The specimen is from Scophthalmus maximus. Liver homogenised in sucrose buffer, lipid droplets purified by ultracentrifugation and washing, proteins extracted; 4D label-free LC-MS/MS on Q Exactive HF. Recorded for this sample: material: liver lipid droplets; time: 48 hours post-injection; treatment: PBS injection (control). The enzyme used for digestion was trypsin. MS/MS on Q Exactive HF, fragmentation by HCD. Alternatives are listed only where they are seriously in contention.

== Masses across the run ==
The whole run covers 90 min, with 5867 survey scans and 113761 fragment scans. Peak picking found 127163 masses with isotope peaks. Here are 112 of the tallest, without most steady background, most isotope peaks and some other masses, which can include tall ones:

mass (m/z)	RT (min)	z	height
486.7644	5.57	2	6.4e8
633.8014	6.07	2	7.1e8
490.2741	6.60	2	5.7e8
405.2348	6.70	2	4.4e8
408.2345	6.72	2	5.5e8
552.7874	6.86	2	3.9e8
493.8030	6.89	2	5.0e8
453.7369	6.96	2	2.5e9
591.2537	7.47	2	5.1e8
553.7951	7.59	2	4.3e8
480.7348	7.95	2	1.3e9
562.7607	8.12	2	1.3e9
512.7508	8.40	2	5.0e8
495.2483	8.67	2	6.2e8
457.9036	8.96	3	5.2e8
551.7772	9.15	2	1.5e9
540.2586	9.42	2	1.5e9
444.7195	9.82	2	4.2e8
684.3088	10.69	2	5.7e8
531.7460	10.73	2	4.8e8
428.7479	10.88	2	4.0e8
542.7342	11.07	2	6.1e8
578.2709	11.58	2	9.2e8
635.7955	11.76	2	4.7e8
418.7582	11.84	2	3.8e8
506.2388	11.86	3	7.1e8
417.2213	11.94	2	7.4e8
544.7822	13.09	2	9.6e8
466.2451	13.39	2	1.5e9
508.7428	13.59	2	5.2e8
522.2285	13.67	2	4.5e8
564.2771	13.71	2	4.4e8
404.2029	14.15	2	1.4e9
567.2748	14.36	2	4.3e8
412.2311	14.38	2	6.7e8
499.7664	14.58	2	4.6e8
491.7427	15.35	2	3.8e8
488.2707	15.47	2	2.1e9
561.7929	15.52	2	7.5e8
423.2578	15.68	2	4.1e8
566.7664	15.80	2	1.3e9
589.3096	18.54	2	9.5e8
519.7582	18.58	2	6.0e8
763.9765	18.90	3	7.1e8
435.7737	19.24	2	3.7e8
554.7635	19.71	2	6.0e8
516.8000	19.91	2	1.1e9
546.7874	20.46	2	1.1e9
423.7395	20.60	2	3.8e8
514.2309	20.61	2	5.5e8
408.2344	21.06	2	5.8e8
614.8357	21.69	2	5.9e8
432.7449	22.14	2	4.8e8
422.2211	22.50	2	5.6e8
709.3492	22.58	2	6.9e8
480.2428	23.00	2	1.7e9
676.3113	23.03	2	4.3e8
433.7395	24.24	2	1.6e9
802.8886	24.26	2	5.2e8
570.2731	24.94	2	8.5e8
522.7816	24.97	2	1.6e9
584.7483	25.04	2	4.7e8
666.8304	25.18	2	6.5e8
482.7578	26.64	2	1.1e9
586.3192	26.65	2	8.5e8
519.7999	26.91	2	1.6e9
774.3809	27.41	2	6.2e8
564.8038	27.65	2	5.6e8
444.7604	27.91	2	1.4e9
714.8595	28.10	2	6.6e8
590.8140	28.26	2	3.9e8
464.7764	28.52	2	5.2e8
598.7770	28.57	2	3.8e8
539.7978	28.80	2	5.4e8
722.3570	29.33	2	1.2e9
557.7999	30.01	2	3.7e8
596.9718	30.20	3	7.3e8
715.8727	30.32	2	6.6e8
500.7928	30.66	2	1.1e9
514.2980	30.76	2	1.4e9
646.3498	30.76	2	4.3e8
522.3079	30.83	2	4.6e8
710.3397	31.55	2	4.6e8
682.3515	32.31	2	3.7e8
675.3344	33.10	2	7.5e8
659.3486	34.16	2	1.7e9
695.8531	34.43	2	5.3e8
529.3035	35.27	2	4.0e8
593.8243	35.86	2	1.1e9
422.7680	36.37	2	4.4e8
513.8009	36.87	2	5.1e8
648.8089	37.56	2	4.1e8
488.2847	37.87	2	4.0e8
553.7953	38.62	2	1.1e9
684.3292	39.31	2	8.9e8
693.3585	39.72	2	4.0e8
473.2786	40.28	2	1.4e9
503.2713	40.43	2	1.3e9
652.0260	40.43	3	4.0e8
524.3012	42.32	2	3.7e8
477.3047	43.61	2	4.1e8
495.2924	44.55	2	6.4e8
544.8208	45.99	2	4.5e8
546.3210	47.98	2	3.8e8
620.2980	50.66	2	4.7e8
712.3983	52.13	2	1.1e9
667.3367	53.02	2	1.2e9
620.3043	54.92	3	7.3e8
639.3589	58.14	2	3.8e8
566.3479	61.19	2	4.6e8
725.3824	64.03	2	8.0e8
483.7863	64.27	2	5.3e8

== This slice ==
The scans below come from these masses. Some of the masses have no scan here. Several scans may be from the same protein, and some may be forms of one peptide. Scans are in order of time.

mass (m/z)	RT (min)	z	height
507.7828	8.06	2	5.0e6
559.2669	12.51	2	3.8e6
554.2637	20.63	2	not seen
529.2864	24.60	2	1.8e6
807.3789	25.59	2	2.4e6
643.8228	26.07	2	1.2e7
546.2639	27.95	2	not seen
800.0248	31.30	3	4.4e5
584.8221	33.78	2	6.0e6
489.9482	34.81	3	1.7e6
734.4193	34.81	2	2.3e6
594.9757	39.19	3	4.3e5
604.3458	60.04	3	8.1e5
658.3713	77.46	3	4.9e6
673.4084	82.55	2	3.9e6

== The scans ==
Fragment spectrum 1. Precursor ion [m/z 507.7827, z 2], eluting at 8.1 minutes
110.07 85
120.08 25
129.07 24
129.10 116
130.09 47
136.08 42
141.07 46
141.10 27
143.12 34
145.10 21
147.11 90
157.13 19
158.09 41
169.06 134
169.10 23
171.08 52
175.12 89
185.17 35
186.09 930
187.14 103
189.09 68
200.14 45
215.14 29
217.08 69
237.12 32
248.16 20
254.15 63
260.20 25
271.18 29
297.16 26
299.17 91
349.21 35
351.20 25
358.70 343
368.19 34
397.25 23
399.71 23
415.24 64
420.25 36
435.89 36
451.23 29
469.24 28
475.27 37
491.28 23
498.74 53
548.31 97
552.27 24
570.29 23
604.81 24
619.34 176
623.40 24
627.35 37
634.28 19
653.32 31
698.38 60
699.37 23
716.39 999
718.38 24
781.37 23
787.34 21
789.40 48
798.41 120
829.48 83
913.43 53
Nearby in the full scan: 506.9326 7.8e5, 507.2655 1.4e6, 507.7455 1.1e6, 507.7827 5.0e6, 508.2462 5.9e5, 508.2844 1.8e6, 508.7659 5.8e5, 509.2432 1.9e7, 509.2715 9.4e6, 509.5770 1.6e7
Peak annotations: 147.11 (y1), 248.16 (y2), 349.21 (y3), 420.25 (y4), 491.28 (y5), 548.31 (y6), 619.34 (y7), 716.39 (y8), 358.70 (y8^2), 829.48 (y9), 415.24 (y9^2), 186.09 (b2), 299.17 (b3), 129.10 (y1-H2O), 130.09 (y1-NH3), 698.38 (y8-H2O), 699.37 (y8-NH3), 169.06 (b2-NH3), 158.09 (a2), 271.18 (a3), 129.07 (internal-AG), 141.10 (internal-PA-CO), 169.10 (internal-PA), 297.16 (internal-PAGA), 368.19 (internal-PAGAA), 469.24 (internal-PAGAAT)
Putative peptide: ANLPAGAATTK
How sure: firm
Source protein: CD97 antigen-like (F2P81_010533, A0A6A4SY42)

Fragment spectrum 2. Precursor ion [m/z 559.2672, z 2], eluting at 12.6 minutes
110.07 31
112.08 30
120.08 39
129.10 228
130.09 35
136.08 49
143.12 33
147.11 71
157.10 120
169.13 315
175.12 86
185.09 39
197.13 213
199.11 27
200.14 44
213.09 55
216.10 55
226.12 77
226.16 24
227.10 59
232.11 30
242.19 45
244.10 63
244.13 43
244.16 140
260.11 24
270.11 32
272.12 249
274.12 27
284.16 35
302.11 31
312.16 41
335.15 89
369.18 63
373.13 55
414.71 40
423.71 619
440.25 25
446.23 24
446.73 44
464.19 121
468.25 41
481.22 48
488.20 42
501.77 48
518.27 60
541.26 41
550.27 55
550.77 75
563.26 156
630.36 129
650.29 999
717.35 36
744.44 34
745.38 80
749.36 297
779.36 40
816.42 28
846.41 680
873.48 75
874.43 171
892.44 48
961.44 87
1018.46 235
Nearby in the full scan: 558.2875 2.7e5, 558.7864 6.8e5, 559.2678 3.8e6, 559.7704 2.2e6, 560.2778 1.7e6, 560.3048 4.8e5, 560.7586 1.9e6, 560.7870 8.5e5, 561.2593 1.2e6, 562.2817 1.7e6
Peak annotations: 175.12 (y1), 335.15 (y2), 464.19 (y3), 563.26 (y4), 650.29 (y5), 749.36 (y6), 846.41 (y7), 423.71 (y7^2), 961.44 (y8), 481.22 (y8^2), 1018.46 (y9), 157.10 (b2), 272.12 (b3), 369.18 (b4), 468.25 (b5), 414.71 (y7-H2O^2), 129.10 (a2), 244.13 (a3), 440.25 (a5), 169.13 (internal-PV-CO), 185.09 (internal-DP-CO), 197.13 (internal-PV), 213.09 (internal-DP), 270.11 (internal-GDP), 284.16 (internal-PVS), 312.16 (internal-DPV)
Putative peptide: VGDPVSVEC(+57.02)R
How sure: firm
Source protein: CD97 antigen-like (F2P81_010533, A0A6A4SY42)

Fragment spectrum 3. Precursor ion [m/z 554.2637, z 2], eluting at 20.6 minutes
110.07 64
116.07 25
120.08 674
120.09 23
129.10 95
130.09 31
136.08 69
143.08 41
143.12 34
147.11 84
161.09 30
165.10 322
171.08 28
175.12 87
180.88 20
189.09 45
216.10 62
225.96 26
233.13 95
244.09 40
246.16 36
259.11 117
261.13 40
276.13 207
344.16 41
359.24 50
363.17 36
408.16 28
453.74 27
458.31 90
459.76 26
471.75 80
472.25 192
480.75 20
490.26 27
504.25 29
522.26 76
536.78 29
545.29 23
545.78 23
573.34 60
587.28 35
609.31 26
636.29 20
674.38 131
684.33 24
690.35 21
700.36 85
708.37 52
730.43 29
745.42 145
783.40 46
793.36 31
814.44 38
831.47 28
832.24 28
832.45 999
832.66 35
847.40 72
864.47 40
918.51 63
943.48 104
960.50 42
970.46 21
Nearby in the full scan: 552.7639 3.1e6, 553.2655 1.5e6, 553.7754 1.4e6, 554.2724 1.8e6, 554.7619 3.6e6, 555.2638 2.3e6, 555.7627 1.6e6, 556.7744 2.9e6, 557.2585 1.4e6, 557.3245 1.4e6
Peak annotations: 175.12 (y1), 472.25 (y4), 587.28 (y5), 700.36 (y6), 847.40 (y7), 261.13 (b2), 408.16 (b3), 783.40 (y7-CH4SO), 344.16 (b3-CH4SO), 233.13 (a2), 522.26 (parent-CH4SO^2)
Putative peptide: M(+15.99)LM(+15.99)LDPAER
How sure: good
Source protein: Peripheral plasma membrane protein CASK (CASK, A0A8D3C0Y5)
Likely co-fragmented peptide: FQSATDVIAR, 2+, precursor 554.30. Ions: 246.16 (y2), 276.13 (b2), 359.24 (y3), 363.17 (b3), 458.31 (y4), 573.34 (y5), 674.38 (y6), 745.42 (y7), 832.45 (y8)

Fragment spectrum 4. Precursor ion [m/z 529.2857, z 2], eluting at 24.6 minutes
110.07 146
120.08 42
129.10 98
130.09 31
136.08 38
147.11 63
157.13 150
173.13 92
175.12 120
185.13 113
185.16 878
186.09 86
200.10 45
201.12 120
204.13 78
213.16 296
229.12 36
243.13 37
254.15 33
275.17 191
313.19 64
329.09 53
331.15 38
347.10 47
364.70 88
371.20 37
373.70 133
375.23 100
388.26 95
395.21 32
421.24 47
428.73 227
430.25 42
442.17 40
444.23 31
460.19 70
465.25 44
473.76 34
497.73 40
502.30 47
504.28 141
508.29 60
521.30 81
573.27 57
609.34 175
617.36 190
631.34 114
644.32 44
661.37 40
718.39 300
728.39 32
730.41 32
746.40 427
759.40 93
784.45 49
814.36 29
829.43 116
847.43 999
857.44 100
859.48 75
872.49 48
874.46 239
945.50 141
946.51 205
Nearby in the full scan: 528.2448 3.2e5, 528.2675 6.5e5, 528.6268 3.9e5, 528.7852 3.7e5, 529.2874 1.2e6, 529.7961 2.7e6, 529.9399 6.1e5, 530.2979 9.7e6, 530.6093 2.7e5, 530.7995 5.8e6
Peak annotations: 175.12 (y1), 502.30 (y4), 631.34 (y5), 759.40 (y6), 872.49 (y7), 186.09 (b2), 371.20 (y6-H2O^2)
Putative peptide: ANLQEIVDR
How sure: good
Source protein: Centromere/kinetochore protein zw10 homolog (zw10, A0A8D3A6U1)
Likely co-fragmented peptide: LAQELESLR, 2+, precursor 529.79. Ions: 185.13 (b2), 313.19 (b3), 375.23 (y3), 504.28 (y4), 617.36 (y5), 746.40 (y6), 874.46 (y7), 945.50 (y8)

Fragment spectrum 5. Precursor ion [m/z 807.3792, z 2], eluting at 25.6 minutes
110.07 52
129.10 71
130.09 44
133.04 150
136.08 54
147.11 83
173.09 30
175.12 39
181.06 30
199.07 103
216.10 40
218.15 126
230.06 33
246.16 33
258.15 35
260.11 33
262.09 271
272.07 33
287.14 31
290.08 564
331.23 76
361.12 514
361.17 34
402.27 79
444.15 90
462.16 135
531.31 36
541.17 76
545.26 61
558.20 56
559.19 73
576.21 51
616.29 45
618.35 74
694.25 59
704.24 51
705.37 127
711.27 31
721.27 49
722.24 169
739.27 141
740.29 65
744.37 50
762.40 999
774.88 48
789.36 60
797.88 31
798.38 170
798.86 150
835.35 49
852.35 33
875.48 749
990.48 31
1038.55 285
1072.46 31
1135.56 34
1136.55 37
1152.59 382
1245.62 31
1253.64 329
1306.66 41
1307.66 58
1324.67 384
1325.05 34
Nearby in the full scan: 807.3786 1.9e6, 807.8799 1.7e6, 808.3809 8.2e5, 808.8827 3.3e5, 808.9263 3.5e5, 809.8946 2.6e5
Peak annotations: 147.11 (y1), 218.15 (y2), 331.23 (y3), 402.27 (y4), 531.31 (y5), 618.35 (y6), 705.37 (y7), 762.40 (y8), 875.48 (y9), 1038.55 (y10), 1152.59 (y11), 1253.64 (y12), 1324.67 (y13), 290.08 (b2), 361.12 (b3), 462.16 (b4), 576.21 (b5), 739.27 (b6), 852.35 (b7), 129.10 (y1-H2O), 130.09 (y1-NH3), 1135.56 (y11-NH3), 1306.66 (y13-H2O), 1307.66 (y13-NH3), 272.07 (b2-H2O), 444.15 (b4-H2O), 558.20 (b5-H2O), 721.27 (b6-H2O), 722.24 (b6-NH3), 133.04 (a1), 262.09 (a2), 798.38 (parent-H2O^2), 798.86 (parent-NH3^2), 173.09 (internal-AT), 216.10 (internal-TN), 258.15 (internal-IGS), 287.14 (internal-ATN), 136.08 (Imm-Y)
Putative peptide: C(+57.02)EATNYIGSSEALAK
How sure: firm
Source protein: CD97 antigen-like (F2P81_010533, A0A6A4SY42)

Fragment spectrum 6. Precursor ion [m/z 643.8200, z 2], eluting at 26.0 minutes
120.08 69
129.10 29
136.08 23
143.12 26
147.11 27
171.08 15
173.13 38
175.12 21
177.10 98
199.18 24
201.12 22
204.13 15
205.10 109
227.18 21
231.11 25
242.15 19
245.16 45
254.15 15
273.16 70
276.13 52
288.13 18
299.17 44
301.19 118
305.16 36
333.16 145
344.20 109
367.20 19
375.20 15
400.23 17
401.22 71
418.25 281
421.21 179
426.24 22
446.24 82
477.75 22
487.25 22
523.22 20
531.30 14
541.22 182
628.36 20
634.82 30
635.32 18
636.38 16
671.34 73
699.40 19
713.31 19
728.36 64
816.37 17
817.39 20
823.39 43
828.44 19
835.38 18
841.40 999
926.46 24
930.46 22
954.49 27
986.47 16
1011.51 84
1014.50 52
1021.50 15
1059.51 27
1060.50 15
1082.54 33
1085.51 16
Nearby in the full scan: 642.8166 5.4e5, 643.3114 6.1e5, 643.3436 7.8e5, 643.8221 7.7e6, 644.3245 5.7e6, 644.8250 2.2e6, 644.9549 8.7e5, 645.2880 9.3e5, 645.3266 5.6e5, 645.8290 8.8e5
Peak annotations: 147.11 (y1), 204.13 (y2), 301.19 (y3), 487.25 (y5), 671.34 (y7), 728.36 (y8), 841.40 (y9), 421.21 (y9^2), 954.49 (y10), 477.75 (y10^2), 1011.51 (y11), 1082.54 (y12), 205.10 (b2), 276.13 (b3), 333.16 (b4), 446.24 (b5), 129.10 (y1-H2O), 823.39 (y9-H2O), 177.10 (a2), 305.16 (a4), 418.25 (a5), 634.82 (parent-H2O^2), 171.08 (internal-P(+15.99)G), 242.15 (internal-AGL), 541.22 (internal-P(+15.99)GPSGE), 120.08 (Imm-F)
Putative peptide: GFAGLP(+15.99)GPSGEPGK
How sure: good
Source protein: Collagen, type II, alpha 1a (A0A8D2ZTC2)

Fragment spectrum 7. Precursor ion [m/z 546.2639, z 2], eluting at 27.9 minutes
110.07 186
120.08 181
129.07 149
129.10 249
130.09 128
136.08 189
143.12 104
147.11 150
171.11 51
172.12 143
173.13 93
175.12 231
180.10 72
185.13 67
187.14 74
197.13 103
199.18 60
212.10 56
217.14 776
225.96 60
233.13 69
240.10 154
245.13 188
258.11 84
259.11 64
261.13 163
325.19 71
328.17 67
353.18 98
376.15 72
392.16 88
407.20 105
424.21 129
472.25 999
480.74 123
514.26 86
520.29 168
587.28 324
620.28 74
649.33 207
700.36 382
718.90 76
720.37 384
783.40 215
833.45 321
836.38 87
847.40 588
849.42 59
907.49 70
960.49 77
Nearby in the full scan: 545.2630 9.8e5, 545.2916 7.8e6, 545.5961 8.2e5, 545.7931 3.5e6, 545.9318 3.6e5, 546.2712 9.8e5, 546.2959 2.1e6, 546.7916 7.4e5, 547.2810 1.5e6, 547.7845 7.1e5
Relative to scan 3, this peptide measures about 16.00 Da lighter. Recurring here: scan 3's y1, y4, y5, y6 and y7. Moved by the same mass: that scan's b2 to 245.13, b3 to 392.16.
Peak annotations: 175.12 (y1), 472.25 (y4), 587.28 (y5), 700.36 (y6), 847.40 (y7), 424.21 (y7^2), 960.49 (y8), 480.74 (y8^2), 245.13 (b2), 392.16 (b3), 620.28 (b5), 783.40 (y7-CH4SO), 217.14 (a2), 514.26 (parent-CH4SO^2), 233.13 (internal-LM(+15.99)-CO), 261.13 (internal-LM(+15.99)), 376.15 (internal-M(+15.99)LD)
Putative peptide: MLM(+15.99)LDPAER
How sure: firm
Source protein: Peripheral plasma membrane protein CASK (CASK, A0A8D3C0Y5)

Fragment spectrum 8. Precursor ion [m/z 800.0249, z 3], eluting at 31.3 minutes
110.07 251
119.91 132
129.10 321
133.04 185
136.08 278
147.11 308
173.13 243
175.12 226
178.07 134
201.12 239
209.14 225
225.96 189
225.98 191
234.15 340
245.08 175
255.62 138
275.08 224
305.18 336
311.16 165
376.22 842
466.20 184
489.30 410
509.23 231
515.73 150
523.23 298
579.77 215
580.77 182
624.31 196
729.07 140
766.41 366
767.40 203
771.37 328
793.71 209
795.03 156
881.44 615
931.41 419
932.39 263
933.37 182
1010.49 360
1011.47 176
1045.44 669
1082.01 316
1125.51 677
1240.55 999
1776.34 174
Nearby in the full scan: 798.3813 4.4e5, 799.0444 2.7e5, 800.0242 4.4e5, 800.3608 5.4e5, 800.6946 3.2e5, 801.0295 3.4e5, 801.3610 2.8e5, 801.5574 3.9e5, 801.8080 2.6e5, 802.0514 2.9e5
Peak annotations: 147.11 (y1), 234.15 (y2), 305.18 (y3), 376.22 (y4), 489.30 (y5), 766.41 (y7), 881.44 (y8), 1010.49 (y9), 1125.51 (y10), 1240.55 (y11), 201.12 (b2), 624.31 (b6), 771.37 (b7), 931.41 (b8), 466.20 (b8^2), 1045.44 (b9), 523.23 (b9^2), 579.77 (b10^2), 129.10 (y1-H2O), 173.13 (a2), 245.08 (internal-DE), 275.08 (internal-C(+57.02)N), 110.07 (Imm-H), 133.04 (Imm-C(cam)), 136.08 (Imm-Y)
Putative peptide: LSTAHNFC(+57.02)NLDDEDNYIAASK
How sure: firm
Source protein: Centromere/kinetochore protein zw10 homolog (zw10, A0A8D3A6U1)

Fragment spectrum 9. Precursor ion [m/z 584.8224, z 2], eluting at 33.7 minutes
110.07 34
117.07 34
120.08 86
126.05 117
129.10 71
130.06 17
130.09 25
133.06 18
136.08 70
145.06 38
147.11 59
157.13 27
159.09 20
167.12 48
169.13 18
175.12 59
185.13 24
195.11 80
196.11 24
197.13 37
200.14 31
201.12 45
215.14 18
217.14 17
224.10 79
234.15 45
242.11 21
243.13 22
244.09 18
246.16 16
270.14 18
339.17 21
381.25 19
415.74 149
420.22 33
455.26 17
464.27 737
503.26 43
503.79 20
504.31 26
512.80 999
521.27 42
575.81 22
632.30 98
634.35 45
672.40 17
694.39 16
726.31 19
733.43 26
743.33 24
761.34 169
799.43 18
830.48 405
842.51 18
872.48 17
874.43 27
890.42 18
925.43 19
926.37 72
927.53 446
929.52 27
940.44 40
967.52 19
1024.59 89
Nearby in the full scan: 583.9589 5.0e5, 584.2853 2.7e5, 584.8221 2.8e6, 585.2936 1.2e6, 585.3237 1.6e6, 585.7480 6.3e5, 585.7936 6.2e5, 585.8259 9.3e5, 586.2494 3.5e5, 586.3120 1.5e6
Peak annotations: 147.11 (y1), 234.15 (y2), 420.22 (y3), 521.27 (y4), 634.35 (y5), 733.43 (y6), 830.48 (y7), 415.74 (y7^2), 927.53 (y8), 464.27 (y8^2), 1024.59 (y9), 512.80 (y9^2), 145.06 (b2), 242.11 (b3), 339.17 (b4), 129.10 (y1-H2O), 130.09 (y1-NH3), 503.26 (y4-H2O), 455.26 (y8-H2O^2), 503.79 (y9-H2O^2), 224.10 (b3-H2O), 117.07 (a2), 575.81 (parent-H2O^2), 167.12 (internal-PP-CO), 169.13 (internal-PV-CO), 195.11 (internal-PP), 197.13 (internal-PV), 215.14 (internal-IT), 504.31 (internal-PPPVI), 694.39 (internal-PPVITW), 159.09 (Imm-W)
Putative peptide: GSPPPVITWSK
How sure: firm
Source protein: CD97 antigen-like (F2P81_010533, A0A6A4SY42)

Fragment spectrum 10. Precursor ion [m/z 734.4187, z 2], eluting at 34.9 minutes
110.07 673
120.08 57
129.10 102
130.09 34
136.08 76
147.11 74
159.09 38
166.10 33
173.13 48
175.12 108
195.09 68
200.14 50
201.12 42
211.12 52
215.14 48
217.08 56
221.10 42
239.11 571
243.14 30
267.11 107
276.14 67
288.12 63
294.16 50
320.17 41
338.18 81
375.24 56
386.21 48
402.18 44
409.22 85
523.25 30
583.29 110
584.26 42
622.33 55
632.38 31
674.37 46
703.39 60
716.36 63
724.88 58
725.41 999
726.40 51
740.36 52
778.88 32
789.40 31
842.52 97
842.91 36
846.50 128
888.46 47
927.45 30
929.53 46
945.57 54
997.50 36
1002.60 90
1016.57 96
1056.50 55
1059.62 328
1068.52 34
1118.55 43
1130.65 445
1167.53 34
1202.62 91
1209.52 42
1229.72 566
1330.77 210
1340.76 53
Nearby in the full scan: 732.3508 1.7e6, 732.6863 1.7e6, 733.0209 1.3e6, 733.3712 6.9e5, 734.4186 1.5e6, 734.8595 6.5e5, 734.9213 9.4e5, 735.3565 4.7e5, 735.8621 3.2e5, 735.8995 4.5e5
Peak annotations: 175.12 (y1), 632.38 (y6), 846.50 (y8), 945.57 (y9), 1002.60 (y10), 1059.62 (y11), 1130.65 (y12), 1229.72 (y13), 1330.77 (y14), 239.11 (b2), 338.18 (b3), 409.22 (b4), 622.33 (b7), 221.10 (b2-H2O), 320.17 (b3-H2O), 211.12 (a2), 725.41 (parent-H2O^2), 173.13 (internal-TV-CO), 201.12 (internal-TV), 215.14 (internal-LT), 110.07 (Imm-H)
Putative peptide: HTVAGGVLTLTSVGR
How sure: firm
Source protein: CD97 antigen-like (F2P81_010533, A0A6A4SY42)

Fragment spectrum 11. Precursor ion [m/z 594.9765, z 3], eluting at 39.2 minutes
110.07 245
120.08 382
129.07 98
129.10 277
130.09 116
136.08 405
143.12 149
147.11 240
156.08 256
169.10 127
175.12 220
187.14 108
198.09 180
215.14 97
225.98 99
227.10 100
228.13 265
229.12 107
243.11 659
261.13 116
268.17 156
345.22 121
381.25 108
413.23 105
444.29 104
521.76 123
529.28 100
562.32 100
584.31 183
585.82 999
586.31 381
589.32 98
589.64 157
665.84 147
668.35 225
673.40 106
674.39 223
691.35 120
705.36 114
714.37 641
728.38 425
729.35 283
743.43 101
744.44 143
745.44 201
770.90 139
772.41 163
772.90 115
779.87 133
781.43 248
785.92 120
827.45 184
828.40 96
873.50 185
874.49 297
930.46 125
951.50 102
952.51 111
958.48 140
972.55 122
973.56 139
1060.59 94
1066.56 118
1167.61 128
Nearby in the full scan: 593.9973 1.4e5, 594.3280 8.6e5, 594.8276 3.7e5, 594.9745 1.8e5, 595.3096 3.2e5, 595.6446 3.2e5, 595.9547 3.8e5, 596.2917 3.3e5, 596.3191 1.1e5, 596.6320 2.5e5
Peak annotations: no assignments
Putative peptide: no peptide assigned

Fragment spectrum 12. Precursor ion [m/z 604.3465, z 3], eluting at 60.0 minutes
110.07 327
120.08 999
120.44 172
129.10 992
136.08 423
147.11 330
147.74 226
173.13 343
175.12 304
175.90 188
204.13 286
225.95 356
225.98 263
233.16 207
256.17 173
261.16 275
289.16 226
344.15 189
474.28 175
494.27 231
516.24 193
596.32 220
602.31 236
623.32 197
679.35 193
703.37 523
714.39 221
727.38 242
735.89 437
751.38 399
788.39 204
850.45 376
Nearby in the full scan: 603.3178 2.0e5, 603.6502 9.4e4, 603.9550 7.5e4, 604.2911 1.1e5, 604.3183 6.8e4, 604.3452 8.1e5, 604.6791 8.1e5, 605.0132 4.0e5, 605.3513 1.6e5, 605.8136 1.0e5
Peak annotations: no assignments
Putative peptide: unassigned

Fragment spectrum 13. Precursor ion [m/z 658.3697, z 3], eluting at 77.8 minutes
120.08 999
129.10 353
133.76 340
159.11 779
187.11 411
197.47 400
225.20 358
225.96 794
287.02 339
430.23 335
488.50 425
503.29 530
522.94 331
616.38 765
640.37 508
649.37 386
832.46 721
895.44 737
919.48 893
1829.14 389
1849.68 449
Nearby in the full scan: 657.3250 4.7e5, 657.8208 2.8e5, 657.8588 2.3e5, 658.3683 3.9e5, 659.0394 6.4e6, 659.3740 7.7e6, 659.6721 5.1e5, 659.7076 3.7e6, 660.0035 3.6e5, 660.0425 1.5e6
Peak annotations: 503.29 (y4), 616.38 (y5), 832.46 (y7), 919.48 (y8), 430.23 (b4), 640.37 (b6)
Putative peptide: TSQLPLLSTLSSELTVQR
How sure: good
Source protein: Centromere/kinetochore protein zw10 homolog (zw10, A0A8D3A6U1)

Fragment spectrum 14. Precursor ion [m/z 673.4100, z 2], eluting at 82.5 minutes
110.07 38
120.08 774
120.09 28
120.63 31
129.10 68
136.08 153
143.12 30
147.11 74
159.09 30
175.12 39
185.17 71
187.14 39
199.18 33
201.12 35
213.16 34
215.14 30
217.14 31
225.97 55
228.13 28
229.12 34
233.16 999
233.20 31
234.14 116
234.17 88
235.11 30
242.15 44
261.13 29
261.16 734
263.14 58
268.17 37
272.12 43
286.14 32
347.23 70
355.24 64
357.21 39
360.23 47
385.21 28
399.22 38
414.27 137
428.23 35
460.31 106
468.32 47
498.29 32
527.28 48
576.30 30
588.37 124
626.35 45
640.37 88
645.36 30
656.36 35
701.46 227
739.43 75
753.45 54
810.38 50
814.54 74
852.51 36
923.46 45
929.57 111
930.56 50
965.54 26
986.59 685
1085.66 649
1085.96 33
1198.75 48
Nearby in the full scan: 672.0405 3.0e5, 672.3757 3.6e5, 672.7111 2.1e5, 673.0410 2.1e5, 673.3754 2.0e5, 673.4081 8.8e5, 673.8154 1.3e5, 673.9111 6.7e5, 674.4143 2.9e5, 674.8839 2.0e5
Peak annotations: 147.11 (y1), 234.14 (y2), 347.23 (y3), 460.31 (y4), 588.37 (y5), 701.46 (y6), 814.54 (y7), 929.57 (y8), 986.59 (y9), 1085.66 (y10), 1198.75 (y11), 261.16 (b2), 360.23 (b3), 645.36 (b6), 129.10 (y1-H2O), 233.16 (a2), 185.17 (internal-LV-CO), 201.12 (internal-IS), 213.16 (internal-LV), 229.12 (internal-DI), 242.15 (internal-IQ), 272.12 (internal-VGD), 286.14 (internal-GDI), 355.24 (internal-IIQ), 385.21 (internal-LVGD), 399.22 (internal-GDII), 468.32 (internal-IIQI), 120.08 (Imm-F)
Putative peptide: FLVGDIIQIISK
How sure: firm
Source protein: Peripheral plasma membrane protein CASK (CASK, A0A8D3C0Y5)

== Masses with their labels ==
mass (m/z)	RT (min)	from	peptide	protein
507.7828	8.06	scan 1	ANLPAGAATTK	CD97 antigen-like (A0A6A4SY42)
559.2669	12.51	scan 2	VGDPVSVEC(+57.02)R	CD97 antigen-like (A0A6A4SY42)
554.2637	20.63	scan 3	M(+15.99)LM(+15.99)LDPAER	CASK
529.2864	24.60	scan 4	ANLQEIVDR	zw10
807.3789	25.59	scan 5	C(+57.02)EATNYIGSSEALAK	CD97 antigen-like (A0A6A4SY42)
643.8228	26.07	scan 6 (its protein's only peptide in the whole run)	GFAGLP(+15.99)GPSGEPGK	Collagen, type II, alpha 1a (A0A8D2ZTC2) (rests on one peptide)
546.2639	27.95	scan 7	MLM(+15.99)LDPAER	CASK
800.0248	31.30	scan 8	LSTAHNFC(+57.02)NLDDEDNYIAASK	zw10
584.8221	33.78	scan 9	GSPPPVITWSK	CD97 antigen-like (A0A6A4SY42)
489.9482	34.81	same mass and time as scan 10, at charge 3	HTVAGGVLTLTSVGR	CD97 antigen-like (A0A6A4SY42)
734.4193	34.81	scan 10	HTVAGGVLTLTSVGR	CD97 antigen-like (A0A6A4SY42)
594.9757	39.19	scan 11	unassigned	-
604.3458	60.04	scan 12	unassigned	-
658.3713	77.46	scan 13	TSQLPLLSTLSSELTVQR	zw10
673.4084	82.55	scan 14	FLVGDIIQIISK	CASK

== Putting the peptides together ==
- Scans 1, 2, 5, 9 and 10: 5 peptides of CD97 antigen-like (F2P81_010533, A0A6A4SY42). These scans cover residues 78-87, 182-192, 201-215, 283-293 and 312-326 of its 949 residues.
- Scans 3, 7 and 14: 2 peptides of Peripheral plasma membrane protein CASK (CASK, A0A8D3C0Y5). These scans cover residues 256-264 and 671-682 of its 957 residues.
- Scans 4, 8 and 13: 3 peptides of Centromere/kinetochore protein zw10 homolog (zw10, A0A8D3A6U1). These scans cover residues 153-170, 580-600 and 696-704 of its 743 residues.